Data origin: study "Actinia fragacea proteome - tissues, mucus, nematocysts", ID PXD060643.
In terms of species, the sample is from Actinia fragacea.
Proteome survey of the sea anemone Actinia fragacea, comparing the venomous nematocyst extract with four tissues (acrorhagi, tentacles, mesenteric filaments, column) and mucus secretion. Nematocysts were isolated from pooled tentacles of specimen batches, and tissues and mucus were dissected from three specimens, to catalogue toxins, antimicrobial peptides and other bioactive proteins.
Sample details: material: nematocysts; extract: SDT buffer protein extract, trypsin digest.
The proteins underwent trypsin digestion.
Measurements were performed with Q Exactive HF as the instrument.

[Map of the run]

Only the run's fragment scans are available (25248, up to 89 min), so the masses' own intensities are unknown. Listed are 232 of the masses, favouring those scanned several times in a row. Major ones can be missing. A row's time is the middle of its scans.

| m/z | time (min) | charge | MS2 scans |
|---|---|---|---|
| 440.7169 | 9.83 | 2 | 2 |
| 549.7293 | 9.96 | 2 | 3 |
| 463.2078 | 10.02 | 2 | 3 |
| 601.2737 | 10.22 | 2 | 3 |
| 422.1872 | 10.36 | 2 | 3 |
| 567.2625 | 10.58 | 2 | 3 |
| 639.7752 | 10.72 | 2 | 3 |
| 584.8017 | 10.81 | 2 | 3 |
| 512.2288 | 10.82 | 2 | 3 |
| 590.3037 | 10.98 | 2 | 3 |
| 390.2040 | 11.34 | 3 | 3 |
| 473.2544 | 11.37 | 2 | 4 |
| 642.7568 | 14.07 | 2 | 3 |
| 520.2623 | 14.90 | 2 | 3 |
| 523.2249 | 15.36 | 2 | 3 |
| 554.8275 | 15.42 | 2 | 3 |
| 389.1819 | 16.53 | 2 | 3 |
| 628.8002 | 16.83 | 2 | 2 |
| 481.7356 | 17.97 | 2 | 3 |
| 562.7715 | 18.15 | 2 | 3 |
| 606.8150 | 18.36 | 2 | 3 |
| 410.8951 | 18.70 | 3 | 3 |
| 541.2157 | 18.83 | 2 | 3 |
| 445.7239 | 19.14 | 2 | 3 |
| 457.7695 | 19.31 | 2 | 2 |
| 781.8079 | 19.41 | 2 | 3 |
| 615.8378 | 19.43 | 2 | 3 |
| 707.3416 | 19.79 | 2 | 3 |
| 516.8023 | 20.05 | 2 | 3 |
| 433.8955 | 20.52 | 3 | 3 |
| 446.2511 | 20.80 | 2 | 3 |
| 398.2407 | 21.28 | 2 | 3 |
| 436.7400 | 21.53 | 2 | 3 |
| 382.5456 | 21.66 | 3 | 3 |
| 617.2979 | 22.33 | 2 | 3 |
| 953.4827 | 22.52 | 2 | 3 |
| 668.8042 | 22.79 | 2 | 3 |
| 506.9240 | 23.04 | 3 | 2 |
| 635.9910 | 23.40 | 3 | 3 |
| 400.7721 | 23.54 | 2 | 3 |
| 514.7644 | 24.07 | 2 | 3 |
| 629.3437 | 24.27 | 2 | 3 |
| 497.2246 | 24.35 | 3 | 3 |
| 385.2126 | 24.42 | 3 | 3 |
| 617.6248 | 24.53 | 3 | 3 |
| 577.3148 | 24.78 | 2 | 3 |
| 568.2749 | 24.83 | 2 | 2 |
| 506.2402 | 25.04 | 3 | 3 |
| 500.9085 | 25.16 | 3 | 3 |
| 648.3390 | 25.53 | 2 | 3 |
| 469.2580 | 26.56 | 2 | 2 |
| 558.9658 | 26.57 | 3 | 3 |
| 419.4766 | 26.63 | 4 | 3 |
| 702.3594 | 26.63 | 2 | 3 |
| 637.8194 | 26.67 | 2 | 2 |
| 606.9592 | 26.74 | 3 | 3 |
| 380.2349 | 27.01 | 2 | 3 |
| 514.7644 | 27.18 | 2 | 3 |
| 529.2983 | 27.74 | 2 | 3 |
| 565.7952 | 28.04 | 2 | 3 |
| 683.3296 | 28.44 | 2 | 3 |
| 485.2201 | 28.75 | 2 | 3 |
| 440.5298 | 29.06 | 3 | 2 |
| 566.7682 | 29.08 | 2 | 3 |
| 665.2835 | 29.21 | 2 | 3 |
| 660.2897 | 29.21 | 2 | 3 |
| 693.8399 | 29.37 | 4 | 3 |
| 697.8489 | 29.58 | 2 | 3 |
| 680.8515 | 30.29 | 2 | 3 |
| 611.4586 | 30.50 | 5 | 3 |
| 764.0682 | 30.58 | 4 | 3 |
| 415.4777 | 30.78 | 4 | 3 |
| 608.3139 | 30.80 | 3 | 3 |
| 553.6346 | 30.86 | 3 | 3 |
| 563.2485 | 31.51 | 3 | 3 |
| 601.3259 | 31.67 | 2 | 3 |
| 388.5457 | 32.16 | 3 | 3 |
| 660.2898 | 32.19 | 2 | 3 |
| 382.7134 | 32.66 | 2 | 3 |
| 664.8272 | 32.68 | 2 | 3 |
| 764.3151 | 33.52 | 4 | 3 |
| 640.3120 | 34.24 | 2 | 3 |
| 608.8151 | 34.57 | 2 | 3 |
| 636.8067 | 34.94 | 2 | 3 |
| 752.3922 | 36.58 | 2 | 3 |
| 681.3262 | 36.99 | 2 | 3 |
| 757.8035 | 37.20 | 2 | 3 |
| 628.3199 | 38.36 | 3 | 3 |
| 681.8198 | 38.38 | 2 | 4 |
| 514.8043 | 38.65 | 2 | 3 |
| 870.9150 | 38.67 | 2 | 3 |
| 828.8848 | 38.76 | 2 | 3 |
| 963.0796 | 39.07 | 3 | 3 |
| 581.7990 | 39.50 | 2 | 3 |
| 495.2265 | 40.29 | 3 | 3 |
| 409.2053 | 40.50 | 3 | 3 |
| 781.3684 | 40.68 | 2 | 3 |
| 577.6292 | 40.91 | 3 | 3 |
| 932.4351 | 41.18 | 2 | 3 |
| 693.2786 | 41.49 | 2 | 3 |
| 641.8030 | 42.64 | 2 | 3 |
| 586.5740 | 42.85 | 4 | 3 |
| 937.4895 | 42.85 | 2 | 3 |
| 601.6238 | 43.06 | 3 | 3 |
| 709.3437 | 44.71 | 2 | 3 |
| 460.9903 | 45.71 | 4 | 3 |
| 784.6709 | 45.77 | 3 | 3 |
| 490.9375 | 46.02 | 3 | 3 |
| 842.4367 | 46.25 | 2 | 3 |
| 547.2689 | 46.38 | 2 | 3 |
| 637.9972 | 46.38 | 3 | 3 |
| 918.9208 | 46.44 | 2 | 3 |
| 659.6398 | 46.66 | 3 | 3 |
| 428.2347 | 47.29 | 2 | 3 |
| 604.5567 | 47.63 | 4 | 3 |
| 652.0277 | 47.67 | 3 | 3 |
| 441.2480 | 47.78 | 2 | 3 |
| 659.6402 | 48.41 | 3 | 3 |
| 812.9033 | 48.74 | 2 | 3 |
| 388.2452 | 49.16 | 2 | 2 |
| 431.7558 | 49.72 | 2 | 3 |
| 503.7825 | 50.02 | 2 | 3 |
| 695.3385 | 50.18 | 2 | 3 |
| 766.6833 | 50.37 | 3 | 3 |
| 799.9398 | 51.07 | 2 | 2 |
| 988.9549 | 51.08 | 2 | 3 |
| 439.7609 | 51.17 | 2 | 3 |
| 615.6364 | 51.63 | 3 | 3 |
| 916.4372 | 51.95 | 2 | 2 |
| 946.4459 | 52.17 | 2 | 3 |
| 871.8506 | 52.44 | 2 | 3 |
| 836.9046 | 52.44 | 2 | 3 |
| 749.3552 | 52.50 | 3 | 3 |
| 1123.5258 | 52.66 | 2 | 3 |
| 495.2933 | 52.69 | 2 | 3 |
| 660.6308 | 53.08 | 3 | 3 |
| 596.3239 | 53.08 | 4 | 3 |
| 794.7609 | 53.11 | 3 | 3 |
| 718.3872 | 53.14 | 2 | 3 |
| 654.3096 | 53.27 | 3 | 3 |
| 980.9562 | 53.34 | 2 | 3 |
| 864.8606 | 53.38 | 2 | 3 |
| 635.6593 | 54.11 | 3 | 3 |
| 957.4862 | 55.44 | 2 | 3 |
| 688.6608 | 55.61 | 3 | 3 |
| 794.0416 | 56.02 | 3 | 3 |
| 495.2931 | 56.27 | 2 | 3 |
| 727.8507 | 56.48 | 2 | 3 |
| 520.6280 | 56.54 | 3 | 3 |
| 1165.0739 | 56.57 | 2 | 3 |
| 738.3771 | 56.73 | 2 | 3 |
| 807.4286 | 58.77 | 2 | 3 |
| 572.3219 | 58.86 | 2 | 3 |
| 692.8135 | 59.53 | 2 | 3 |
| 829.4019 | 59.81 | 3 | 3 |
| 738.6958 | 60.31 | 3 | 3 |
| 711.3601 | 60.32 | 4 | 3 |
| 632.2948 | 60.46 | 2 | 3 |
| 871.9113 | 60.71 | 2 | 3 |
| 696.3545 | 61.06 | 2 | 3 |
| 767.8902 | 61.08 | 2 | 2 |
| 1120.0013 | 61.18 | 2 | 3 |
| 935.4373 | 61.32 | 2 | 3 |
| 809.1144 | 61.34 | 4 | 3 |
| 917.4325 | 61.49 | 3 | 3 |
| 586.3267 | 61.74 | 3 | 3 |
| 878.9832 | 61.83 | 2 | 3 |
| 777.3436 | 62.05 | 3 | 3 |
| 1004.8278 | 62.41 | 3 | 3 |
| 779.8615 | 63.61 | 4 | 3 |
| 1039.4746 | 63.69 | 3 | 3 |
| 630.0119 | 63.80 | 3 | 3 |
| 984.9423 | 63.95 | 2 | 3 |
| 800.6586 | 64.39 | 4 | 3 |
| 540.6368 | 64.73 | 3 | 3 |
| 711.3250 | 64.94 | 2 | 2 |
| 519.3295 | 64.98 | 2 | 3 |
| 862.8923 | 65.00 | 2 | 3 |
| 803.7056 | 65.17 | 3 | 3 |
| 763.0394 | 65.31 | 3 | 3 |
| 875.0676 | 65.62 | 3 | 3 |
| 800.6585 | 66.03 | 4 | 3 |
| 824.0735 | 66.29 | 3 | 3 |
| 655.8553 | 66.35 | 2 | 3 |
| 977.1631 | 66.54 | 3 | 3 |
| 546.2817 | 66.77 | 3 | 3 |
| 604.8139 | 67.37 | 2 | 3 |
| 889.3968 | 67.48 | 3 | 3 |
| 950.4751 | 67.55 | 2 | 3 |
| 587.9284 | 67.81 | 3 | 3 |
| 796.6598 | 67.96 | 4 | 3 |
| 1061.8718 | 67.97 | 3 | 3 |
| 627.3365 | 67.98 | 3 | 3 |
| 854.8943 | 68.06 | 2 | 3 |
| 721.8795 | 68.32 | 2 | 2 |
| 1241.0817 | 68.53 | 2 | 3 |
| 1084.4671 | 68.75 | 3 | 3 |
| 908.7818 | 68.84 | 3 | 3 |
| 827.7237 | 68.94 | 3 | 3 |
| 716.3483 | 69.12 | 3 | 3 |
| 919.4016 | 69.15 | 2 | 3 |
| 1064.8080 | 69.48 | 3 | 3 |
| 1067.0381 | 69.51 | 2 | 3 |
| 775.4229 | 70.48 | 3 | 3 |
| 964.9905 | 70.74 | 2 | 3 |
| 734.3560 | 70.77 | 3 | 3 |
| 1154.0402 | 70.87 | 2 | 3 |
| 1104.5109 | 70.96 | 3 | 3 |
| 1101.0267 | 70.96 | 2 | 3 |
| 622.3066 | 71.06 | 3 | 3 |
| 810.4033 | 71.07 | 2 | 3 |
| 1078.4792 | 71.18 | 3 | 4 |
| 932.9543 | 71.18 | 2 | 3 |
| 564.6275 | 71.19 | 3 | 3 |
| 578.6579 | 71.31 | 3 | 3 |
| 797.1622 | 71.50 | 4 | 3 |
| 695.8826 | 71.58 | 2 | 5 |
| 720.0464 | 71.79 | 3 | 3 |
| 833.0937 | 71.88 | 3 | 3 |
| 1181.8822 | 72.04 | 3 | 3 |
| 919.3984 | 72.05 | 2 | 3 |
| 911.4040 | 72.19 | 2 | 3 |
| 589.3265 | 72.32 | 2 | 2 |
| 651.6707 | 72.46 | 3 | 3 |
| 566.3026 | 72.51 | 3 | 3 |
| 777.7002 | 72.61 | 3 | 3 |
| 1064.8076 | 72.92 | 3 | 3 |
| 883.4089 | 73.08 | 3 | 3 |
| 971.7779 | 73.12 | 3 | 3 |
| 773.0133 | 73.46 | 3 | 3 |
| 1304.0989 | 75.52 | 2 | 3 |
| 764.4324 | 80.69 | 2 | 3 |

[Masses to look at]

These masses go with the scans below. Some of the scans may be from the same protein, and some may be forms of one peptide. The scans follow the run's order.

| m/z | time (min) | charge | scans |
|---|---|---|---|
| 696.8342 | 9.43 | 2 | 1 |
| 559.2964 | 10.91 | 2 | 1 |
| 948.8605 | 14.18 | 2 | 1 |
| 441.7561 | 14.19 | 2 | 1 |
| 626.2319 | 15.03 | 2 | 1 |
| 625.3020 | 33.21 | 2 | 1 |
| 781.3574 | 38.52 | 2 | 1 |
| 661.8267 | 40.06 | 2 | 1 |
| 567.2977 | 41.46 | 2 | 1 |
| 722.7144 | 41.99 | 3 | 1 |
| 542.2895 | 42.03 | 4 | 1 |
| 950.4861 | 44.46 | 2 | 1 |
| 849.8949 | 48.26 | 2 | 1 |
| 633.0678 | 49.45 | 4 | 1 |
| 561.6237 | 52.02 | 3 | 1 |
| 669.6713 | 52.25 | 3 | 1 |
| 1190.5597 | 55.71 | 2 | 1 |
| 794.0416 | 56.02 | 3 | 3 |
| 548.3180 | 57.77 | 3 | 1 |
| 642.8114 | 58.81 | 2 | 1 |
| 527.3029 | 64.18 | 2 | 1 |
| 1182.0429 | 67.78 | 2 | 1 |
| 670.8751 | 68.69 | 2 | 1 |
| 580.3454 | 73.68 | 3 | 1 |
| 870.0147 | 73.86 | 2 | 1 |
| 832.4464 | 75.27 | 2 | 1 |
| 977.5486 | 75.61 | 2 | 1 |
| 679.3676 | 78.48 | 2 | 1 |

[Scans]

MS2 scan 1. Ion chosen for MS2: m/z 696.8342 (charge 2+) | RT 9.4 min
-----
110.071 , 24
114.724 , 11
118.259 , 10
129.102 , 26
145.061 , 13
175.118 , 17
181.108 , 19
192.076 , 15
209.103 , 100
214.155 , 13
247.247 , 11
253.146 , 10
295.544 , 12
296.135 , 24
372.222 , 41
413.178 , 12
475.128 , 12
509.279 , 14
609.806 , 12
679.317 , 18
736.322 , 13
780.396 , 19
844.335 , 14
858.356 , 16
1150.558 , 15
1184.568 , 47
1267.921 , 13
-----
Assigned peaks: {"y(3) +PQK": 372.222, "y(4) +H": 509.279, "y(7) +GVD": 780.396, "y(11)": 1184.568, "b(2) +AH": 209.103, "b(3) +S": 296.135, "y(1)-18": 129.102, "a(2)": 181.108, "imm H": 110.071}
Shortlist: {"AHSSMVGVDHPQK": "90%"}

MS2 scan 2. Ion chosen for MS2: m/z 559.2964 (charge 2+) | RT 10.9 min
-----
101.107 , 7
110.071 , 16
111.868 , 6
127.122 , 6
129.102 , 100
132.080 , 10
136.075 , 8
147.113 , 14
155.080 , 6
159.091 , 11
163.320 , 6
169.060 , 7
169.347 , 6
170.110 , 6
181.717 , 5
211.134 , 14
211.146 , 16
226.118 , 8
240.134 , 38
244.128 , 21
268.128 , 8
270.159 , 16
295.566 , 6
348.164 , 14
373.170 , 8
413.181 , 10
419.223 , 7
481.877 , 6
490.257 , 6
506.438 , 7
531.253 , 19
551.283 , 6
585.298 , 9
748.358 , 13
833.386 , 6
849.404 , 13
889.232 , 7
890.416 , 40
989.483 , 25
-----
Assigned peaks: {"y(1) +K": 147.113, "y(4) +NGT": 419.223, "y(5) +A": 490.257, "y(8) +DDI": 833.386, "y(9) +G": 890.416, "y(10) +V": 989.483, "y(1)-18": 129.102, "b(2)-17": 211.146, "a(1)": 101.107}
Shortlist: {"KVGDDIANGTK": "99%"}

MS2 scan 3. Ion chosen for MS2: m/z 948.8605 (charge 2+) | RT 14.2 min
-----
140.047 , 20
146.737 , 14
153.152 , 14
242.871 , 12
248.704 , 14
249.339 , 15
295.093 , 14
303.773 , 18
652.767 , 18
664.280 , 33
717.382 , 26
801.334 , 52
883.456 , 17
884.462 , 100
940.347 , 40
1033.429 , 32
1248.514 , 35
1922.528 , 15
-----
Assigned peaks: {"y(5)": 664.280, "y(6) +H": 801.334, "y(8) +TM": 1033.429, "y(10) +SQ": 1248.514, "prec-17^2+": 940.347}
Shortlist: {"C[+57.0215]GGGGEMSQTMHC[+57.0215]TNNR": "90%"}

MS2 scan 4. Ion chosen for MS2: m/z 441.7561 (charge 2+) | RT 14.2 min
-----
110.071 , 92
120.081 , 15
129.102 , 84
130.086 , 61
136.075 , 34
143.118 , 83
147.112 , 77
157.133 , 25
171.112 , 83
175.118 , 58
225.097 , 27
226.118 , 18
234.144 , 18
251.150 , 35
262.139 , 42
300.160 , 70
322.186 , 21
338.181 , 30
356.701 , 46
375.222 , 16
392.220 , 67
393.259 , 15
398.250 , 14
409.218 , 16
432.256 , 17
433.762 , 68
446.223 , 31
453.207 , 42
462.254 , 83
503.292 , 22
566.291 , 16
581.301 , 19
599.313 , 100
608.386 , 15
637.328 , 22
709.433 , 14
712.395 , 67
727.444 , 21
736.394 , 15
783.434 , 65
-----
Assigned peaks: {"y(1) +K": 147.112, "y(2) +S": 234.144, "y(4) +DI": 462.254, "y(5) +H": 599.313, "y(5)^2+": 300.160, "y(6) +I": 712.395, "y(6)^2+": 356.701, "b(2) +AV": 171.112, "b(7)": 736.394, "y(1)-18": 129.102, "y(1)-17": 130.086, "y(5)-18": 581.301, "a(2)": 143.118, "internal IH": 251.150, "internal HDIS": 453.207, "imm H": 110.071}
Shortlist: {"AVIHDISK": "95%"}
Probable second peptide in the scan: TVHAGEAGPAASVR, 3+, precursor 441.57. Ions: y(1) 175.118, b(3) 338.181, b(4) 409.218, y(4) 432.256, y(5) 503.292

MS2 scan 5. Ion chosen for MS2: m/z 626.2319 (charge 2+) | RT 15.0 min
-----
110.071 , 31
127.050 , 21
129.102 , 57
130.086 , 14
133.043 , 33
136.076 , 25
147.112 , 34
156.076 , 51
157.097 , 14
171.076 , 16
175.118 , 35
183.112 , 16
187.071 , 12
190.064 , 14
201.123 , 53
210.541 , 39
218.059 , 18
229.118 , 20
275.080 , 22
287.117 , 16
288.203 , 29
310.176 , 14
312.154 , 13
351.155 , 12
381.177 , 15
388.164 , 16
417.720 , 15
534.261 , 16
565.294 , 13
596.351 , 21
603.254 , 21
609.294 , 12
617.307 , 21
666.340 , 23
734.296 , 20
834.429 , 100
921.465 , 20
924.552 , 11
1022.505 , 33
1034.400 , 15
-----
Compared with scan 3, the neutral mass is about 645.26 Da lighter. Shifted by that mass: scan 3's y(6) to 156.076 (y(1) here), y(8) to 388.164 (y(3) here), y(10) to 603.254 (y(5) here).
Assigned peaks: {"y(1) +H": 156.076, "y(2) +M": 287.117, "y(3) +T": 388.164, "y(5) +SQ": 603.254, "y(6) +M": 734.296, "y(10)": 1034.400, "b(2) +C[+57.0215]G": 218.059, "b(3) +G": 275.080, "a(1)": 133.043, "a(2)": 190.064, "imm H": 110.071}
Shortlist: {"C[+57.0215]GGGGEMSQTMH": "99%"}

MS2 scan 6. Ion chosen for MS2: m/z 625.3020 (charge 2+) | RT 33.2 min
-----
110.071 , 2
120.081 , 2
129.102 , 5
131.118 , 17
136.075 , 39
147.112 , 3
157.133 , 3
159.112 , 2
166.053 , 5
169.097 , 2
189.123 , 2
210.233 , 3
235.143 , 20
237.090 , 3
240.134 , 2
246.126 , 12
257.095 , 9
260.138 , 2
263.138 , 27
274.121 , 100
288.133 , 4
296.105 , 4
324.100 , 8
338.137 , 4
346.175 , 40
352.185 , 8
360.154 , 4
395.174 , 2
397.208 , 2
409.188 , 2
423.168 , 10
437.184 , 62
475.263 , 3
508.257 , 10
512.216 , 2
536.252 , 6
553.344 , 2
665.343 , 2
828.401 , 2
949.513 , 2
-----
Assigned peaks: -
Shortlist: no reliable match

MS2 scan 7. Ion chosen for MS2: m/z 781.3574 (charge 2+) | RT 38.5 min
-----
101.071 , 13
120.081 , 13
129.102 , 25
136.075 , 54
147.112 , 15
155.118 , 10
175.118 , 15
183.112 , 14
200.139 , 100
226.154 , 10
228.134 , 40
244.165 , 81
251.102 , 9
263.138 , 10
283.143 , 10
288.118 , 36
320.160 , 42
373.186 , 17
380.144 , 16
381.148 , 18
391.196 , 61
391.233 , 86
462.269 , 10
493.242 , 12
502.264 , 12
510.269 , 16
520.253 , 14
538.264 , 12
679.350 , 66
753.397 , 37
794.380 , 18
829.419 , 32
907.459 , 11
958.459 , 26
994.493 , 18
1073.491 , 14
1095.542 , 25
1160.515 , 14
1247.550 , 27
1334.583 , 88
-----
Assigned peaks: {"y(1) +R": 175.118, "y(7)": 829.419, "y(8) +E": 958.459, "y(9) +D": 1073.491, "y(10) +S": 1160.515, "y(11) +S": 1247.550, "y(12) +S": 1334.583, "b(2) +NI": 228.134, "a(2)": 200.139, "imm Y": 136.075}
Shortlist: {"NISSSDEGGYTYLR": "99%"}

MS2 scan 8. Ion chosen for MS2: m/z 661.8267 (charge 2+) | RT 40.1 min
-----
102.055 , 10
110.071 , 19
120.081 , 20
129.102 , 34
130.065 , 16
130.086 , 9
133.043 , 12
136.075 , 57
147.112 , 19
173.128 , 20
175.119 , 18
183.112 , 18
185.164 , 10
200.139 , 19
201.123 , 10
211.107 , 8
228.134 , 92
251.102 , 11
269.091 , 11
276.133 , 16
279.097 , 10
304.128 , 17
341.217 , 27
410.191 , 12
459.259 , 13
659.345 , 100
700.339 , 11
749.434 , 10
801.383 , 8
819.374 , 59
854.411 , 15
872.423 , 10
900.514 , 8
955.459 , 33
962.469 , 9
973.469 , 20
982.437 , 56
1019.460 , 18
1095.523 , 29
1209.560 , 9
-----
Assigned peaks: {"y(1) +R": 175.119, "y(7)": 659.345, "y(8) +C[+57.0215]": 819.374, "y(8)^2+": 410.191, "y(9) +Y": 982.437, "y(10) +L": 1095.523, "y(11) +N": 1209.560, "b(2) +IN": 228.134, "b(3) +L": 341.217, "b(2)-17": 211.107, "a(2)": 200.139, "imm C(cam)": 133.043, "imm Y": 136.075}
Shortlist: {"INLYC[+57.0215]PGSSVGR": "99%"}

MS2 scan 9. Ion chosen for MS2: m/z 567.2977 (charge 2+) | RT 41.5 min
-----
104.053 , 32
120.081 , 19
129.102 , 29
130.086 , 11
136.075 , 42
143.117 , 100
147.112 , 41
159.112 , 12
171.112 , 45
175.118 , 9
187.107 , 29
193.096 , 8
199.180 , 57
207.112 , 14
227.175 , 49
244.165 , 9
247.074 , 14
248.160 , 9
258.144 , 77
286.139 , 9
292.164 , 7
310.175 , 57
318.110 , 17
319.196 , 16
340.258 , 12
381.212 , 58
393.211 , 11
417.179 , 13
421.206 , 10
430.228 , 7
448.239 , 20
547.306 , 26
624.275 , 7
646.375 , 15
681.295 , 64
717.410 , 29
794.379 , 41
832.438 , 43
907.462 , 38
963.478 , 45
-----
Assigned peaks: {"y(1) +K": 147.112, "y(2) +T": 248.160, "y(3) +A": 319.196, "y(4) +E": 448.239, "y(5) +V": 547.306, "y(6) +V": 646.375, "y(7) +A": 717.410, "y(8) +D": 832.438, "y(9) +M": 963.478, "b(2) +AV": 171.112, "b(4) +MD": 417.179, "y(1)-18": 129.102, "y(1)-17": 130.086, "y(4)-18": 430.228, "a(2)": 143.117, "internal DAV": 286.139, "internal MDA": 318.110, "imm M": 104.053}
Shortlist: {"AVMDAVVEATK": "99%"}
Probable second peptide in the scan: LIIIGTTSC[+57.0215]R, 2+, precursor 567.32. Ions: y(1) 175.118, b(2) 227.175, b(3) 340.258, y(5) 624.275, y(6) 681.295, y(7) 794.379, y(8) 907.462

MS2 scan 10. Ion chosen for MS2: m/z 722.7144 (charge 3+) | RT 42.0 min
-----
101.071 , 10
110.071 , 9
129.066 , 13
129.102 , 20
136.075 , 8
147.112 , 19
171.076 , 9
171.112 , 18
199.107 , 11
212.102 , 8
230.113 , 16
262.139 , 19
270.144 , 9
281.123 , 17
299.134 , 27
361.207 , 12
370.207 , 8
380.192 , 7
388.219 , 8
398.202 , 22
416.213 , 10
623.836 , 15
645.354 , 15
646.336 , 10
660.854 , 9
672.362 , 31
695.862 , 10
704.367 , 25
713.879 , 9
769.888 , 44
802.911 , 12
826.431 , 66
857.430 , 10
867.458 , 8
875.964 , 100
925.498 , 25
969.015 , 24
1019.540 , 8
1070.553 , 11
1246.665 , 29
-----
Assigned peaks: {"y(1) +K": 147.112, "y(2) +D": 262.139, "y(3) +V": 361.207, "y(6) +GQV": 645.354, "y(8) +PD": 857.430, "y(10) +GR": 1070.553, "y(12)^2+ +HL": 660.854, "y(13)^2+ +S": 704.367, "y(14)^2+ +M": 769.888, "y(15)^2+ +L": 826.431, "y(16)^2+ +V": 875.964, "y(17)^2+ +V": 925.498, "y(18)^2+ +S": 969.015, "y(19)^2+ +T": 1019.540, "b(2) +GA": 129.066, "b(3) +T": 230.113, "b(5) +SV": 416.213, "y(1)-18": 129.102, "y(13)-17^2+": 695.862, "y(16)-17^2+": 867.458, "b(3)-18": 212.102, "b(4)-18": 299.134, "b(5)-18": 398.202, "a(2)": 101.071, "a(5)": 388.219, "internal LG": 171.112, "imm H": 110.071}
Shortlist: {"GATSVVLMSHLGRPDGQVVDK": "99%"}

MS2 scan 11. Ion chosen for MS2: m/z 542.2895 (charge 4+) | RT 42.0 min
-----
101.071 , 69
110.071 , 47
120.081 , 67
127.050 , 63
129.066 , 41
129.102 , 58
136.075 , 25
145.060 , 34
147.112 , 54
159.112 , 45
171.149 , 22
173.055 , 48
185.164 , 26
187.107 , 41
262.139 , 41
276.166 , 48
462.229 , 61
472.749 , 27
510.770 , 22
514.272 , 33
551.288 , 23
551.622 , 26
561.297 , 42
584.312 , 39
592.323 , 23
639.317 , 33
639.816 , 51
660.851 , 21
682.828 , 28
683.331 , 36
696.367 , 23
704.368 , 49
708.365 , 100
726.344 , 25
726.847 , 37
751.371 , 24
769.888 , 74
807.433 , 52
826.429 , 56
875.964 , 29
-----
Same neutral mass as scan 10, at another charge and at about the same time. Recurring here: that scan's b(2), y(1), y(2), y(12)^2+, y(13)^2+, y(14)^2+, y(15)^2+ and y(16)^2+.
Assigned peaks: {"y(1) +K": 147.112, "y(2) +D": 262.139, "y(11)^2+": 592.323, "y(12)^2+ +H": 660.851, "y(13)^2+ +S": 704.368, "y(14)^2+ +M": 769.888, "y(15)^2+ +L": 826.429, "y(15)^3+": 551.288, "y(16)^2+ +V": 875.964, "y(16)^3+": 584.312, "b(2) +GA": 129.066, "y(1)-18": 129.102, "a(2)": 101.071, "imm H": 110.071, "y(15)^3+ iso1": 551.622}
Shortlist: {"GATSVVLMSHLGRPDGQVVDK": "90%"}
Probable second peptide in the scan: GDSSGFEHVFVGETR, 3+, precursor 541.92. Ions: b(2) 173.055, y(2) 276.166, y(4) 462.229, y(5) 561.297, y(6) 708.365, y(7) 807.433

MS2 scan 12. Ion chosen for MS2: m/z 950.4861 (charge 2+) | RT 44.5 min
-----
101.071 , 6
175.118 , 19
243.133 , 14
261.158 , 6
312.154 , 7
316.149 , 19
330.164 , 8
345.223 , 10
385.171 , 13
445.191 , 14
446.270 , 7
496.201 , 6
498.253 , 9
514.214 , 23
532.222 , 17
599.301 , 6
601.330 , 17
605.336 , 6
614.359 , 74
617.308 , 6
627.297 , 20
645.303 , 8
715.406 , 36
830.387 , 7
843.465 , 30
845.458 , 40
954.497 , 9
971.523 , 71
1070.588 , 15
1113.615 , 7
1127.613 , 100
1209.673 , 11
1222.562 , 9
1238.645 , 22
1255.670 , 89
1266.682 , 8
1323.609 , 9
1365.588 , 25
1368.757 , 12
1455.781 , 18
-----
Assigned peaks: {"y(1) +R": 175.118, "y(3) +AV": 345.223, "y(4) +T": 446.270, "y(6) +PA": 614.359, "y(7) +T": 715.406, "y(8) +Q": 843.465, "y(9) +Q": 971.523, "y(10) +V": 1070.588, "y(11) +G": 1127.613, "y(12) +Q": 1255.670, "y(13) +I": 1368.757, "y(14) +S": 1455.781, "b(3) +SDL": 316.149, "b(4) +E": 445.191, "b(5) +S": 532.222, "b(6) +I": 645.303, "b(8) +QG": 830.387, "y(9)-17": 954.497, "y(12)-17": 1238.645, "b(5)-18": 514.214, "b(6)-18": 627.297, "a(6)": 617.308, "internal LE": 243.133, "internal LES-18": 312.154, "internal LES": 330.164, "imm Q": 101.071}
Shortlist: {"SDLESIQGVQQTPATAVR": "90%"}

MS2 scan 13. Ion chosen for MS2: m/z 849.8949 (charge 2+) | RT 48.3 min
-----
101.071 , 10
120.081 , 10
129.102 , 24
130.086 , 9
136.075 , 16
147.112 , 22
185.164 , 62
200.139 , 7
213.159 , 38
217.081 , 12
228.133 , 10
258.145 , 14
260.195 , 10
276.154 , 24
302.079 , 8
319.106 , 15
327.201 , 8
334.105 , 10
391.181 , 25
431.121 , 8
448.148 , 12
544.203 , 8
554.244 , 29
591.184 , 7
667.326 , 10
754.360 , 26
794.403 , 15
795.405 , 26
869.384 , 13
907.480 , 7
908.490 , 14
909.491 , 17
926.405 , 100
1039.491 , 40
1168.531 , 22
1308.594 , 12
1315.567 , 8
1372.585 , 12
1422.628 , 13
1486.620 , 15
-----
Assigned peaks: {"y(1) +K": 147.112, "y(2) +E": 276.154, "y(3) +D": 391.181, "y(4) +Y": 554.244, "y(5) +L": 667.326, "y(6) +S": 754.360, "y(7) +D": 869.384, "y(8) +G": 926.405, "y(9) +I": 1039.491, "y(10) +E": 1168.531, "y(11) +M[+15.9949]": 1315.567, "y(12) +G": 1372.585, "y(13) +N": 1486.620, "b(2) +VL": 213.159, "b(3) +N": 327.201, "y(1)-18": 129.102, "y(1)-17": 130.086, "y(2)-18": 258.145, "y(12)-64": 1308.594, "y(13)-64": 1422.628, "a(2)": 185.164, "internal LN-28": 200.139, "internal LN": 228.133, "internal NGM[+15.9949]": 319.106, "internal GM[+15.9949]E": 334.105, "internal NGM[+15.9949]E": 448.148, "imm Y": 136.075}
Shortlist: {"VLNGM[+15.9949]EIGDSLYDEK": "99%"}

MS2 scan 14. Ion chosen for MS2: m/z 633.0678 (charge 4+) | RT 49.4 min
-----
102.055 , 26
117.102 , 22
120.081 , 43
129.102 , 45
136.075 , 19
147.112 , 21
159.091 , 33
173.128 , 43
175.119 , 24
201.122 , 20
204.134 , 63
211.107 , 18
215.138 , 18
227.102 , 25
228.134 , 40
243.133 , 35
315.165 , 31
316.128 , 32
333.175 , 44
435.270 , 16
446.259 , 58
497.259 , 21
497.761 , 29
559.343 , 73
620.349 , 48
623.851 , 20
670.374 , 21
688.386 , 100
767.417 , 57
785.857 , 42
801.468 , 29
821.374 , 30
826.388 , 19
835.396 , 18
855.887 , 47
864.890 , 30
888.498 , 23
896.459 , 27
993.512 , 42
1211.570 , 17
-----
Assigned peaks: {"y(1) +K": 147.112, "y(2) +G": 204.134, "y(3) +E": 333.175, "y(4) +L": 446.259, "y(5) +L": 559.343, "y(6) +E": 688.386, "y(7) +L": 801.468, "y(8) +S": 888.498, "b(2) +WE": 316.128, "b(10)": 1211.570, "b(15)^2+": 785.857, "b(16)^2+ +A": 821.374, "b(17)^2+ +S": 864.890, "y(1)-18": 129.102, "y(3)-18": 315.165, "y(6)-18": 670.374, "b(17)-18^2+": 855.887, "internal SL-28": 173.128, "internal SL": 201.122, "internal LE-28": 215.138, "internal LE": 243.133, "imm E": 102.055, "imm W": 159.091}
Shortlist: {"WETEDKVSHVSTGGGASLELLEGK": "90%"}

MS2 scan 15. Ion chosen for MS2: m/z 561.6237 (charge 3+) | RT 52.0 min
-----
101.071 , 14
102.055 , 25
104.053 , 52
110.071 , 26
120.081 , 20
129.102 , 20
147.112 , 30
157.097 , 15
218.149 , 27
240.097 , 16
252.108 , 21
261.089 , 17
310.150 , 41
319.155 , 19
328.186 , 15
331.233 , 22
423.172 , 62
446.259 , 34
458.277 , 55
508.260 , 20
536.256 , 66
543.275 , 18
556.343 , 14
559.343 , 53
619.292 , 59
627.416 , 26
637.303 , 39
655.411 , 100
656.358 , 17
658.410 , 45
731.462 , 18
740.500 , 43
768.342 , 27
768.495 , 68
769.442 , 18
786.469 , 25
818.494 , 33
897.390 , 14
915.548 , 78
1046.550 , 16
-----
Assigned peaks: {"y(1) +K": 147.112, "y(2) +A": 218.149, "y(3) +I": 331.233, "y(4) +D": 446.259, "y(5) +I": 559.343, "y(6) +V": 658.410, "y(7) +Q": 786.469, "y(9) +ME": 1046.550, "b(2) +HN": 252.108, "b(4) +GN": 423.172, "b(5) +I": 536.256, "b(6) +T": 637.303, "b(6)^2+": 319.155, "b(7) +M": 768.342, "b(8) +E": 897.390, "y(1)-18": 129.102, "y(7)-17": 769.442, "b(6)-18^2+": 310.150, "a(5)": 508.260, "internal ME": 261.089, "internal VID": 328.186, "imm Q": 101.071, "imm E": 102.055, "imm M": 104.053, "imm H": 110.071}
Shortlist: {"HNGNITMEQVIDIAK": "99%"}

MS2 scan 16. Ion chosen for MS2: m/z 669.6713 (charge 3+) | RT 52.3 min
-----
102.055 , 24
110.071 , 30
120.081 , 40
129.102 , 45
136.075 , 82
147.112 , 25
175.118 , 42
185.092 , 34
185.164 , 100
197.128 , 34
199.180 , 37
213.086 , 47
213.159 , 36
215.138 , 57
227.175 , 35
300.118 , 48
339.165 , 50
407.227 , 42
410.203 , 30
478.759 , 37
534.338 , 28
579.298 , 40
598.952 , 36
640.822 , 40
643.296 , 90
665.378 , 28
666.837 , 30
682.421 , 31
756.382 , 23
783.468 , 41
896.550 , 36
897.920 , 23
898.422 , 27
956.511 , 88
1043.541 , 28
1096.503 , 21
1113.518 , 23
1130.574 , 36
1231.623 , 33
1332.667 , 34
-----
Assigned peaks: {"y(1) +R": 175.118, "y(4) +FVI": 534.338, "y(5) +M": 665.378, "y(8) +PGH": 956.511, "y(8)^2+": 478.759, "y(9) +S": 1043.541, "y(10) +S": 1130.574, "y(11) +T": 1231.623, "y(12) +T": 1332.667, "y(12)^2+": 666.837, "y(16)^2+": 897.920, "y(16)^3+": 598.952, "b(2) +IV": 213.159, "b(4)-18": 407.227, "a(2)": 185.164, "internal SP": 185.092, "internal VP": 197.128, "internal PD": 213.086, "internal PDS": 300.118, "imm H": 110.071, "imm F": 120.081, "imm Y": 136.075, "y(16)^2+ iso1": 898.422}
Shortlist: {"IVPDSYTTSSPGHMFVIR": "99%"}

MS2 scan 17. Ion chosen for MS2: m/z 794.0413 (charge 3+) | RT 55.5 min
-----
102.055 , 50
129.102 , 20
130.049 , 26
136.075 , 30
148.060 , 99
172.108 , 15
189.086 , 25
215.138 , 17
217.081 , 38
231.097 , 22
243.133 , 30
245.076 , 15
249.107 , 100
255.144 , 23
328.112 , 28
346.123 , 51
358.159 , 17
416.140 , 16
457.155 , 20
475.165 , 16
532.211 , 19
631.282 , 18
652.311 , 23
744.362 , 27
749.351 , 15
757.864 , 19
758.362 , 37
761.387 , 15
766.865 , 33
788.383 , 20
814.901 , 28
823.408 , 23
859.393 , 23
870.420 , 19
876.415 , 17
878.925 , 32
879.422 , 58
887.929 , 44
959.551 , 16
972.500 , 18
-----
Assigned peaks: {"y(1) +E": 148.060, "y(2) +T": 249.107, "b(7)": 761.387, "b(8) +D": 876.415, "b(14)^2+": 766.865, "b(15)^2+ +I": 823.408, "b(16)^2+ +E": 887.929, "y(1)-18": 130.049, "y(2)-18": 231.097, "y(3)-18": 346.123, "y(4)-18": 475.165, "b(5)-17": 532.211, "b(6)-17": 631.282, "b(7)-17": 744.362, "b(8)-17": 859.393, "b(14)-18^2+": 757.864, "b(14)-17^2+": 758.362, "b(15)-17^2+": 814.901, "b(16)-18^2+": 878.925, "b(16)-17^2+": 879.422, "a(2)": 172.108, "internal DT-28": 189.086, "internal EI-28": 215.138, "internal DT": 217.081, "internal EI": 243.133, "internal ED": 245.076, "internal IED": 358.159, "internal NDGE": 416.140, "imm E": 102.055}
Shortlist: {"QAPHDVIDKINDGEIEIEDTE": "90%"}

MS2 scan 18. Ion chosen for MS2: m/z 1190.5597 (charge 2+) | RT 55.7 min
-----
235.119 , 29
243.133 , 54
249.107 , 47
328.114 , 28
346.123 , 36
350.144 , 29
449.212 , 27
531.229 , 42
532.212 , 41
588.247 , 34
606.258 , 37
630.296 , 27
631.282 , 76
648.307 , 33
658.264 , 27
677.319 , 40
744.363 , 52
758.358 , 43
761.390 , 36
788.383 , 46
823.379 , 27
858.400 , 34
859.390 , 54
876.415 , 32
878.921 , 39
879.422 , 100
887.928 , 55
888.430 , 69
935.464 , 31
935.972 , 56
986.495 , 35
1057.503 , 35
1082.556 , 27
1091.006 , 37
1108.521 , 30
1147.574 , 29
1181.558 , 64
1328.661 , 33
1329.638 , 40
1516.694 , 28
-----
Same neutral mass as scan 17, at another charge and at about the same time. Recurring here: scan 17's b(7), b(8), b(16)^2+ and y(2).
Assigned peaks: {"y(2) +TE": 249.107, "y(5) +IED": 606.258, "y(19)^2+": 1091.006, "b(6)": 648.307, "b(7) +I": 761.390, "b(8) +D": 876.415, "b(16)^2+": 887.928, "y(3)-18": 346.123, "y(5)-18": 588.247, "b(5)-18": 531.229, "b(5)-17": 532.212, "b(6)-18": 630.296, "b(6)-17": 631.282, "b(7)-17": 744.363, "b(8)-18": 858.400, "b(8)-17": 859.390, "b(9)-18": 986.495, "b(12)-18": 1328.661, "b(12)-17": 1329.638, "b(14)-17^2+": 758.358, "b(16)-18^2+": 878.921, "b(16)-17^2+": 879.422, "b(17)-18^2+": 935.464, "b(19)-18^2+": 1057.503, "b(20)-17^2+": 1108.521, "prec-18^2+": 1181.558, "internal PH": 235.119, "internal EI": 243.133, "internal PHD": 350.144, "internal PHDV": 449.212, "internal PHDVID": 677.319, "b(16)^2+ iso1": 888.430, "b(17)-18^2+ iso1": 935.972}
Shortlist: {"QAPHDVIDKINDGEIEIEDTE": "90%"}

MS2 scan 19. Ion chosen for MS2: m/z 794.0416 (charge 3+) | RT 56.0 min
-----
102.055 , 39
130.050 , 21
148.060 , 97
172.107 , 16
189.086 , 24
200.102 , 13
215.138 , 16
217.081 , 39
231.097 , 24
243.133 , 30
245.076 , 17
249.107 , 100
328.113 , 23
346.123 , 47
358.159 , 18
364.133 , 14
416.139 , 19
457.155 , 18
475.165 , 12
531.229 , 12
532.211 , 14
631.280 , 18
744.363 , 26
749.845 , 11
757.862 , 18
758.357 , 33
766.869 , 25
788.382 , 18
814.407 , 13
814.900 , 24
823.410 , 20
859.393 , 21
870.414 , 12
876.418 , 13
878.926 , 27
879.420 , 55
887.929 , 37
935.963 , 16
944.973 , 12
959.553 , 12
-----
Same precursor as scan 17. The peaks in common include that scan's b(8), b(14)^2+, b(15)^2+, b(16)^2+, y(1) and y(2).
Assigned peaks: {"y(1) +E": 148.060, "y(2) +T": 249.107, "y(3) +D": 364.133, "b(2) +QA": 200.102, "b(8)": 876.418, "b(14)^2+": 766.869, "b(15)^2+ +I": 823.410, "b(16)^2+ +E": 887.929, "y(1)-18": 130.050, "y(2)-18": 231.097, "y(3)-18": 346.123, "y(4)-18": 475.165, "b(5)-18": 531.229, "b(5)-17": 532.211, "b(6)-17": 631.280, "b(7)-17": 744.363, "b(8)-17": 859.393, "b(14)-18^2+": 757.862, "b(14)-17^2+": 758.357, "b(15)-18^2+": 814.407, "b(15)-17^2+": 814.900, "b(16)-18^2+": 878.926, "b(16)-17^2+": 879.420, "b(17)-17^2+": 935.963, "a(2)": 172.107, "internal DT-28": 189.086, "internal EI-28": 215.138, "internal DT": 217.081, "internal EI": 243.133, "internal ED": 245.076, "internal IED": 358.159, "internal NDGE": 416.139, "imm E": 102.055}
Shortlist: {"QAPHDVIDKINDGEIEIEDTE": "90%"}

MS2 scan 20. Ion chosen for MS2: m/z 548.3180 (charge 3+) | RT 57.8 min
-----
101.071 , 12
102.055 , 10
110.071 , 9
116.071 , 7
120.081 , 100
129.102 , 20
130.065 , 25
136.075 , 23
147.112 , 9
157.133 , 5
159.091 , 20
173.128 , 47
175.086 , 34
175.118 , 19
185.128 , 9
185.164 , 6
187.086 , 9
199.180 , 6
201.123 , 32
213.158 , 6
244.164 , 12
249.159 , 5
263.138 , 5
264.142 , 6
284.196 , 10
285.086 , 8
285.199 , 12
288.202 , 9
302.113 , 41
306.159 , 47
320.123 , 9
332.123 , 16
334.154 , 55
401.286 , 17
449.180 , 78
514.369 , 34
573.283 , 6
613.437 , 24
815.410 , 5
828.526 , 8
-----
Assigned peaks: {"y(1) +R": 175.118, "y(2) +L": 288.202, "y(3) +L": 401.286, "y(4) +L": 514.369, "y(5) +V": 613.437, "y(7) +SQ": 828.526, "b(2) +TV": 201.123, "b(5) +DKE": 573.283, "b(7) +IE": 815.410, "a(2)": 173.128, "imm Q": 101.071, "imm E": 102.055}
Shortlist: {"TVDKEIESQVLLLR": "99%"}

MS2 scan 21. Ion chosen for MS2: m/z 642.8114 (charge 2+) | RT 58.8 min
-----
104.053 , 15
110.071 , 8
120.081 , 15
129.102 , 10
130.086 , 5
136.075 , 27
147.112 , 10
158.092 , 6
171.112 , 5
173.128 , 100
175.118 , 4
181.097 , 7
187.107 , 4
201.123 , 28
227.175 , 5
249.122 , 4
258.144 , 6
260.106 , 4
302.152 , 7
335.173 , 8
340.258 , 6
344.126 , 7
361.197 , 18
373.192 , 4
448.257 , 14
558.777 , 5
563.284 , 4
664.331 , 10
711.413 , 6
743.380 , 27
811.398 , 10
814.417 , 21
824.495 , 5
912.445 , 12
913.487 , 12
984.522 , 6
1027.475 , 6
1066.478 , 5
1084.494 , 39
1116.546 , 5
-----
Assigned peaks: {"y(1) +K": 147.112, "y(3) +GM": 335.173, "y(4) +L": 448.257, "y(5) +D": 563.284, "y(6) +T": 664.331, "y(7) +F": 811.398, "y(8) +T": 912.445, "y(9) +D": 1027.475, "y(10) +G": 1084.494, "b(2) +SL": 201.123, "b(3) +G": 258.144, "y(1)-18": 129.102, "y(1)-17": 130.086, "y(10)-18": 1066.478, "a(2)": 173.128, "internal LG": 171.112, "internal TF": 249.122, "internal LGM": 302.152, "imm M": 104.053, "imm F": 120.081}
Shortlist: {"SLGDTFTDLGMK": "99%"}

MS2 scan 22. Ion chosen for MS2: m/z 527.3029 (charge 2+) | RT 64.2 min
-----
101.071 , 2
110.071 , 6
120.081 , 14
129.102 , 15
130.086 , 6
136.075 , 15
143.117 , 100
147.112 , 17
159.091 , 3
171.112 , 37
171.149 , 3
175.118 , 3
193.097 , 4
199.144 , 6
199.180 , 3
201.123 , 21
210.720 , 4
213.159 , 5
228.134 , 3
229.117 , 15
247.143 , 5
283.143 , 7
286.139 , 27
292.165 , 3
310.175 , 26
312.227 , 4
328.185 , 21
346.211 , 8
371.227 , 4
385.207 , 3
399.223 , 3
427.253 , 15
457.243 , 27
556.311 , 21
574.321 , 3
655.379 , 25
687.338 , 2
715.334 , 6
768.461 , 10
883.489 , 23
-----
Assigned peaks: {"y(1) +K": 147.112, "y(2) +Y": 310.175, "y(3) +F": 457.243, "y(4) +V": 556.311, "y(5) +V": 655.379, "y(6) +I": 768.461, "y(7) +D": 883.489, "b(2) +GL": 171.112, "b(3) +D": 286.139, "b(4) +I": 399.223, "y(1)-18": 129.102, "y(1)-17": 130.086, "y(2)-18": 292.165, "a(2)": 143.117, "a(4)": 371.227, "internal VV-28": 171.149, "internal VV": 199.144, "internal LD-28": 201.123, "internal IV": 213.159, "internal LD": 229.117, "internal VF": 247.143, "internal IVV": 312.227, "internal DIV": 328.185, "internal VVF": 346.211, "internal DIVV": 427.253, "imm F": 120.081, "imm Y": 136.075}
Shortlist: {"GLDIVVFYK": "99%"}

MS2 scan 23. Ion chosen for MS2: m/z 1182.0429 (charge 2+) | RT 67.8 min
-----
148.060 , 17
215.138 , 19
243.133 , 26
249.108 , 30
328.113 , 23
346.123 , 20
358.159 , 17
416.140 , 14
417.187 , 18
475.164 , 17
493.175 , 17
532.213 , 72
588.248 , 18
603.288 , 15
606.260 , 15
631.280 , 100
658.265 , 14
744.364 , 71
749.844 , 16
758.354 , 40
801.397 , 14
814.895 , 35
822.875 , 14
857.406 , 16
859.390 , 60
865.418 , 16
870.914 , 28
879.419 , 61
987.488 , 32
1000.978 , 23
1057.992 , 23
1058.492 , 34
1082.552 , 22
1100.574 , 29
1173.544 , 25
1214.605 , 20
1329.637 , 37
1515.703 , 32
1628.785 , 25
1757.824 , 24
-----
Relative to scan 17, the neutral mass is about 17.03 Da lighter. The peaks in common include scan 17's y(1) and y(2). Moved by the same mass, divided by the ion's charge: scan 17's b(7) to 744.364, b(8) to 859.390, b(14)^2+ to 758.354, b(15)^2+ to 814.895, b(16)^2+ to 879.419.
Assigned peaks: {"y(1) +E": 148.060, "y(2) +T": 249.108, "y(4) +ED": 493.175, "y(5) +I": 606.260, "b(4)": 417.187, "b(5) +D": 532.213, "b(6) +V": 631.280, "b(7) +I": 744.364, "b(8) +D": 859.390, "b(9) +K": 987.488, "b(10) +I": 1100.574, "b(11) +N": 1214.605, "b(12) +D": 1329.637, "b(14) +GE": 1515.703, "b(14)^2+": 758.354, "b(15) +I": 1628.785, "b(15)^2+": 814.895, "b(16) +E": 1757.824, "b(16)^2+": 879.419, "b(19)^2+ +IED": 1057.992, "y(3)-18": 346.123, "y(4)-18": 475.164, "y(5)-18": 588.248, "b(10)-18": 1082.552, "b(14)-17^2+": 749.844, "a(6)": 603.288, "internal EI-28": 215.138, "internal EI": 243.133, "internal IED": 358.159, "internal NDGE": 416.140, "b(19)^2+ iso1": 1058.492}
Shortlist: {"[-17.0265]-QAPHDVIDKINDGEIEIEDTE": "99%"}

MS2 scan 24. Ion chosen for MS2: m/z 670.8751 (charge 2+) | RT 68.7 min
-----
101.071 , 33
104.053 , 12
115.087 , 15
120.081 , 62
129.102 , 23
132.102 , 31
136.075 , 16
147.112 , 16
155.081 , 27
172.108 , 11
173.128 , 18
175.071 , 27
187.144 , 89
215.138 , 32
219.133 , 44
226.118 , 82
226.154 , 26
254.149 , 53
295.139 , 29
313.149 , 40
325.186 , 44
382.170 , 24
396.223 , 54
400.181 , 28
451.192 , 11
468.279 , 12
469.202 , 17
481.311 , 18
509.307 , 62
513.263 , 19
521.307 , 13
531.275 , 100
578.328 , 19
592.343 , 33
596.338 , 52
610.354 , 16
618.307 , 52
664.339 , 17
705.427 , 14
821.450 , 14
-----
Assigned peaks: {"y(1) +I": 132.102, "y(2) +S": 219.133, "y(5) +PQS": 531.275, "y(6) +S": 618.307, "b(2) +TL": 215.138, "b(5) +PGV": 468.279, "b(7) +AA": 610.354, "y(5)-18": 513.263, "b(6)-18": 521.307, "b(7)-18": 592.343, "b(8)-18": 705.427, "a(2)": 187.144, "internal PGV": 254.149, "internal SPQ-18": 295.139, "internal SPQ": 313.149, "internal PGVA": 325.186, "internal PGVAA": 396.223, "internal SPQS": 400.181, "internal PGVAAL": 509.307, "imm Q": 101.071}
Shortlist: {"TLPGVAALSPQSSI": "99%"}

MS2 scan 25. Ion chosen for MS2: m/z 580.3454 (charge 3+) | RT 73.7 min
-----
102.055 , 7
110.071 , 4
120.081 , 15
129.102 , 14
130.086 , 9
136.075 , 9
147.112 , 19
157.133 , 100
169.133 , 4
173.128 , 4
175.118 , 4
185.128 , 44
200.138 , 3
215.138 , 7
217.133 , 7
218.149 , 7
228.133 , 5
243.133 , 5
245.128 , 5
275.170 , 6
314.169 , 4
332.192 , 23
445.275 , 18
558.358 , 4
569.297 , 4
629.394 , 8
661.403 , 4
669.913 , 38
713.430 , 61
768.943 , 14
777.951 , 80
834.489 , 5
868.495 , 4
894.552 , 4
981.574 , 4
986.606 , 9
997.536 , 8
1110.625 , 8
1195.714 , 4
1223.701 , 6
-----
Assigned peaks: {"y(1) +K": 147.112, "y(2) +A": 218.149, "y(3) +G": 275.170, "y(4) +G": 332.192, "y(5) +L": 445.275, "y(6) +I": 558.358, "y(7) +A": 629.394, "y(10) +PFL": 986.606, "y(13)^2+ +PVR": 669.913, "y(14)^2+ +S": 713.430, "y(15)^2+ +E": 777.951, "y(16)^2+ +L": 834.489, "b(2) +AL": 185.128, "b(3) +E": 314.169, "b(9)": 997.536, "b(10) +L": 1110.625, "y(1)-18": 129.102, "y(1)-17": 130.086, "y(2)-18": 200.138, "y(13)-17^2+": 661.403, "y(15)-18^2+": 768.943, "a(2)": 157.133, "internal LE-28": 215.138, "internal PF-28": 217.133, "internal LGG": 228.133, "internal LE": 243.133, "internal PF": 245.128, "imm E": 102.055, "imm F": 120.081}
Shortlist: {"ALESPVRPFLAILGGAK": "99%"}

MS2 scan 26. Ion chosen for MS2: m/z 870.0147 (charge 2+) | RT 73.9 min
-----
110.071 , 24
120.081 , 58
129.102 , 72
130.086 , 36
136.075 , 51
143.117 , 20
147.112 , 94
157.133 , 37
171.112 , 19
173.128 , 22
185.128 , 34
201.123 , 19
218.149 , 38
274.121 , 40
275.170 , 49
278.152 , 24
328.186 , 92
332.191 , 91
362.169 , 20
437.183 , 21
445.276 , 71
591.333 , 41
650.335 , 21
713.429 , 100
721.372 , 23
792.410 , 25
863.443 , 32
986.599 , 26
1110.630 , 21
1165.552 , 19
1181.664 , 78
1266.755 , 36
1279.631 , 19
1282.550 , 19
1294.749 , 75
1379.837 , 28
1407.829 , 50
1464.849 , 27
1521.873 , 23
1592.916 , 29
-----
Same neutral mass as scan 25, in a different charge state and at about the same time. Shared peaks include scan 25's b(10), y(1), y(2), y(3), y(4), y(5), y(10) and y(14)^2+.
Assigned peaks: {"y(1) +K": 147.112, "y(2) +A": 218.149, "y(3) +G": 275.170, "y(4) +G": 332.191, "y(5) +L": 445.276, "y(10)": 986.599, "y(14)^2+": 713.429, "b(2) +AL": 185.128, "b(10)": 1110.630, "b(11) +A": 1181.664, "b(11)^2+": 591.333, "b(12) +I": 1294.749, "b(13) +L": 1407.829, "b(14) +G": 1464.849, "b(15) +G": 1521.873, "b(16) +A": 1592.916, "y(1)-18": 129.102, "y(1)-17": 130.086, "y(2)-17": 201.123, "a(2)": 157.133, "a(12)": 1266.755, "a(13)": 1379.837, "internal LG-28": 143.117, "internal LG": 171.112, "imm F": 120.081}
Shortlist: {"ALESPVRPFLAILGGAK": "99%"}

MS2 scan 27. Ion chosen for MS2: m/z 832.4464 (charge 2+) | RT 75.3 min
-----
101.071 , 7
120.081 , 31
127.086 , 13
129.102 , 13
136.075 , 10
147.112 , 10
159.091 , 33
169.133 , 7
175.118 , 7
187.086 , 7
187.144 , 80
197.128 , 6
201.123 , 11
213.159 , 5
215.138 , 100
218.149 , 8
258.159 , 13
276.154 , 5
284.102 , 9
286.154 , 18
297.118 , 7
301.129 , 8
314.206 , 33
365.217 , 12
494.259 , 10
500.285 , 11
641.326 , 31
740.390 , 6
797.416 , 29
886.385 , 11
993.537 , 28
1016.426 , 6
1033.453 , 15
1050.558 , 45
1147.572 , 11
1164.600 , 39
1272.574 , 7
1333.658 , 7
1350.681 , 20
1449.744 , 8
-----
Assigned peaks: {"y(1) +K": 147.112, "y(2) +A": 218.149, "y(3) +F": 365.217, "y(4) +E": 494.259, "y(5) +F": 641.326, "y(6) +V": 740.390, "y(7) +G": 797.416, "y(9) +PV": 993.537, "y(10) +G": 1050.558, "y(11) +N": 1164.600, "y(12) +W": 1350.681, "y(13) +V": 1449.744, "b(2) +TI": 215.138, "b(3) +V": 314.206, "b(4) +W": 500.285, "y(1)-18": 129.102, "y(2)-17": 201.123, "y(11)-17": 1147.572, "y(12)-17": 1333.658, "b(2)-18": 197.128, "a(2)": 187.144, "internal IV": 213.159, "internal VW-28": 258.159, "internal VW": 286.154, "internal WN": 301.129, "imm F": 120.081, "imm W": 159.091}
Shortlist: {"TIVWNGPVGVFEFAK": "99%"}

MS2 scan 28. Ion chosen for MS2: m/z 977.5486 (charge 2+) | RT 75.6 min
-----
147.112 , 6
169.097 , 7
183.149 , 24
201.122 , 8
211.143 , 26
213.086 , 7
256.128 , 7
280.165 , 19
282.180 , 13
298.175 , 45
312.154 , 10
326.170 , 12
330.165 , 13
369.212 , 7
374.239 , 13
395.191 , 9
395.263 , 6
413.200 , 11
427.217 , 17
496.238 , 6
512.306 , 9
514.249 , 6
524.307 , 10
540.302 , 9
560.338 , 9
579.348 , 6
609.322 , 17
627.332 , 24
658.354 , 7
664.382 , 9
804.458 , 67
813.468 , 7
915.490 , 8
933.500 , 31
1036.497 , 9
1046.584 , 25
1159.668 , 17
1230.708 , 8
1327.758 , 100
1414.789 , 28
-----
Assigned peaks: {"y(1) +K": 147.112, "y(3) +NI": 374.239, "y(5) +SV": 560.338, "y(7) +PF": 804.458, "y(8) +E": 933.500, "y(9) +I": 1046.584, "y(10) +L": 1159.668, "y(11) +A": 1230.708, "y(12) +P": 1327.758, "y(12)^2+": 664.382, "y(13) +S": 1414.789, "b(3) +ITD": 330.165, "b(4) +P": 427.217, "b(5) +L": 540.302, "b(6) +S": 627.332, "y(8)-18": 915.490, "b(3)-18": 312.154, "b(6)-18": 609.322, "a(5)": 512.306, "internal PA": 169.097, "internal PL-28": 183.149, "internal LS": 201.122, "internal PL": 211.143, "internal DP": 213.086, "internal SPA": 256.128, "internal PLS-18": 280.165, "internal PAL": 282.180, "internal PLS": 298.175, "internal DPL": 326.170, "internal LSPA": 369.212, "internal PALI": 395.263, "internal DPLS": 413.200, "internal PALIE": 524.307, "internal PLSPAL": 579.348, "internal PFSVNI": 658.354}
Shortlist: {"ITDPLSPALIEPFSVNIK": "99%"}

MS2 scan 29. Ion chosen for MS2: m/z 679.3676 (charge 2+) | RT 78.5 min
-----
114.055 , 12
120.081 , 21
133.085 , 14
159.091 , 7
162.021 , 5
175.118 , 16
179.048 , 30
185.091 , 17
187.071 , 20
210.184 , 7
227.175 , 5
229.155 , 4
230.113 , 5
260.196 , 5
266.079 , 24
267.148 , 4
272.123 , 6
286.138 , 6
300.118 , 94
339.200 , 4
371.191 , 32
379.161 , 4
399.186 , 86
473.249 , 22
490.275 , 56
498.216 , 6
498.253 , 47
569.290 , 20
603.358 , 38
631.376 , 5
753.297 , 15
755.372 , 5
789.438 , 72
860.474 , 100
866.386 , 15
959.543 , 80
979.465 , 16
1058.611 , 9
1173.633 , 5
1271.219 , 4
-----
Assigned peaks: {"y(1) +R": 175.118, "y(4) +PFA": 490.275, "y(5) +L": 603.358, "y(6) +W": 789.438, "y(7) +A": 860.474, "y(8) +V": 959.543, "y(9) +V": 1058.611, "y(10) +D": 1173.633, "b(1) +[+42.0106]-A": 114.055, "b(2) +A": 185.091, "b(3) +D": 300.118, "b(4) +V": 399.186, "b(5) +V": 498.253, "b(6) +A": 569.290, "b(7) +W": 755.372, "y(4)-17": 473.249, "a(3)": 272.123, "a(4)": 371.191, "internal AD": 187.071, "internal ADV": 286.138, "imm F": 120.081, "imm W": 159.091}
Shortlist: {"[+42.0106]-AADVVAWLPFAR": "99%"}

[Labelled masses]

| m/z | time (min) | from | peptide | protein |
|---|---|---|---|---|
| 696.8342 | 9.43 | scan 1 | AHSSMVGVDHPQK | Phosphoglycerate kinase (A0A6P8IBD6) |
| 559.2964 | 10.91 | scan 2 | KVGDDIANGTK | Large ribosomal subunit protein uL11 (A0A6P8J5F6) |
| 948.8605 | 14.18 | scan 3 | C[+57.0215]GGGGEMSQTMHC[+57.0215]TNNR | Uncharacterized protein LOC116296055 (A0A6P8HU03) |
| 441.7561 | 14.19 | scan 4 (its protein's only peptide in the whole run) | AVIHDISK | Carbohydrate sulfotransferase 3-like (A0A6P8I8J3) (rests on one peptide) |
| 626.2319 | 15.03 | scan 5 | C[+57.0215]GGGGEMSQTMH | Uncharacterized protein LOC116296055 (A0A6P8HU03) |
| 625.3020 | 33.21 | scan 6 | no label | - |
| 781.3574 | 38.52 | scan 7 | NISSSDEGGYTYLR | FACT complex subunit (A0A6P8IT75) |
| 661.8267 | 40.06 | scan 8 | INLYC[+57.0215]PGSSVGR | FACT complex subunit (A0A6P8IT75) |
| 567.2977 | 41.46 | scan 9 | AVMDAVVEATK | Phosphoglycerate kinase (A0A6P8IBD6) |
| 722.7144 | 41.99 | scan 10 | GATSVVLMSHLGRPDGQVVDK | Phosphoglycerate kinase (A0A6P8IBD6) |
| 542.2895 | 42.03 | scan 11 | GATSVVLMSHLGRPDGQVVDK | Phosphoglycerate kinase (A0A6P8IBD6) |
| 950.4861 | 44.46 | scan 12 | SDLESIQGVQQTPATAVR | Arfaptin-2-like isoform X1 (A0A6P8H8K2) |
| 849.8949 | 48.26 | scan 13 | VLNGM[+15.9949]EIGDSLYDEK | Phosphoglycerate kinase (A0A6P8IBD6) |
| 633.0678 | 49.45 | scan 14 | WETEDKVSHVSTGGGASLELLEGK | Phosphoglycerate kinase (A0A6P8IBD6) |
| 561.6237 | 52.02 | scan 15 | HNGNITMEQVIDIAK | Large ribosomal subunit protein uL11 (A0A6P8J5F6) |
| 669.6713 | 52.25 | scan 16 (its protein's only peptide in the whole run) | IVPDSYTTSSPGHMFVIR | Carbonic anhydrase (A0A6P8HCI5) (rests on one peptide) |
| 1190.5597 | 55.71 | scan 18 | QAPHDVIDKINDGEIEIEDTE | Large ribosomal subunit protein uL11 (A0A6P8J5F6) |
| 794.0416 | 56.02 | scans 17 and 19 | QAPHDVIDKINDGEIEIEDTE | Large ribosomal subunit protein uL11 (A0A6P8J5F6) |
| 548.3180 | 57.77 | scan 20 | TVDKEIESQVLLLR | Arfaptin-2-like isoform X1 (A0A6P8H8K2) |
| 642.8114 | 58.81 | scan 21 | SLGDTFTDLGMK | Arfaptin-2-like isoform X1 (A0A6P8H8K2) |
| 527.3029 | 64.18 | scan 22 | GLDIVVFYK | Uncharacterized protein LOC116296055 (A0A6P8HU03) |
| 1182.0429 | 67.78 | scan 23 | [-17.0265]-QAPHDVIDKINDGEIEIEDTE | Large ribosomal subunit protein uL11 (A0A6P8J5F6) |
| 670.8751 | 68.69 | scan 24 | TLPGVAALSPQSSI | Phosphoglycerate kinase (A0A6P8IBD6) |
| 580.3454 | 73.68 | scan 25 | ALESPVRPFLAILGGAK | Phosphoglycerate kinase (A0A6P8IBD6) |
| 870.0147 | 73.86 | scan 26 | ALESPVRPFLAILGGAK | Phosphoglycerate kinase (A0A6P8IBD6) |
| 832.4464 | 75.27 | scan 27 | TIVWNGPVGVFEFAK | Phosphoglycerate kinase (A0A6P8IBD6) |
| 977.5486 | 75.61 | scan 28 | ITDPLSPALIEPFSVNIK | Uncharacterized protein LOC116296055 (A0A6P8HU03) |
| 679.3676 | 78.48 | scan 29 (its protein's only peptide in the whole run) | [+42.0106]-AADVVAWLPFAR | Potassium voltage-gated channel protein Shal-like (A0A6P8I3V6) (rests on one peptide) |

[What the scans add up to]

- Scans 1, 9, 10, 11, 13, 14, 24, 25, 26 and 27: 8 peptides of Phosphoglycerate kinase (LOC116299999, A0A6P8IBD6, Actinia tenebrosa). These scans cover residues 53-73, 170-182, 198-214, 245-259, 331-345, 352-362 and 381-418 of its 418 residues.
- Scans 2, 15, 17, 18, 19 and 23: 3 peptides of Large ribosomal subunit protein uL11 (LOC116308597, A0A6P8J5F6, Actinia tenebrosa). These scans cover residues 41-51, 100-114 and 146-166 of its 166 residues.
- Scans 3, 5, 22 and 28: 4 peptides of Uncharacterized protein LOC116296055 (LOC116296055, A0A6P8HU03, Actinia tenebrosa). These scans cover residues 20-37 and 53-78 of its 138 residues.
- Scans 7 and 8: 2 peptides of FACT complex subunit (LOC116303973, A0A6P8IT75, Actinia tenebrosa). These scans cover residues 568-593 of its 1041 residues.
- Scans 12, 20 and 21: 3 peptides of Arfaptin-2-like isoform X1 (LOC116286661, A0A6P8H8K2, Actinia tenebrosa). These scans cover residues 151-164, 193-204 and 270-287 of its 370 residues.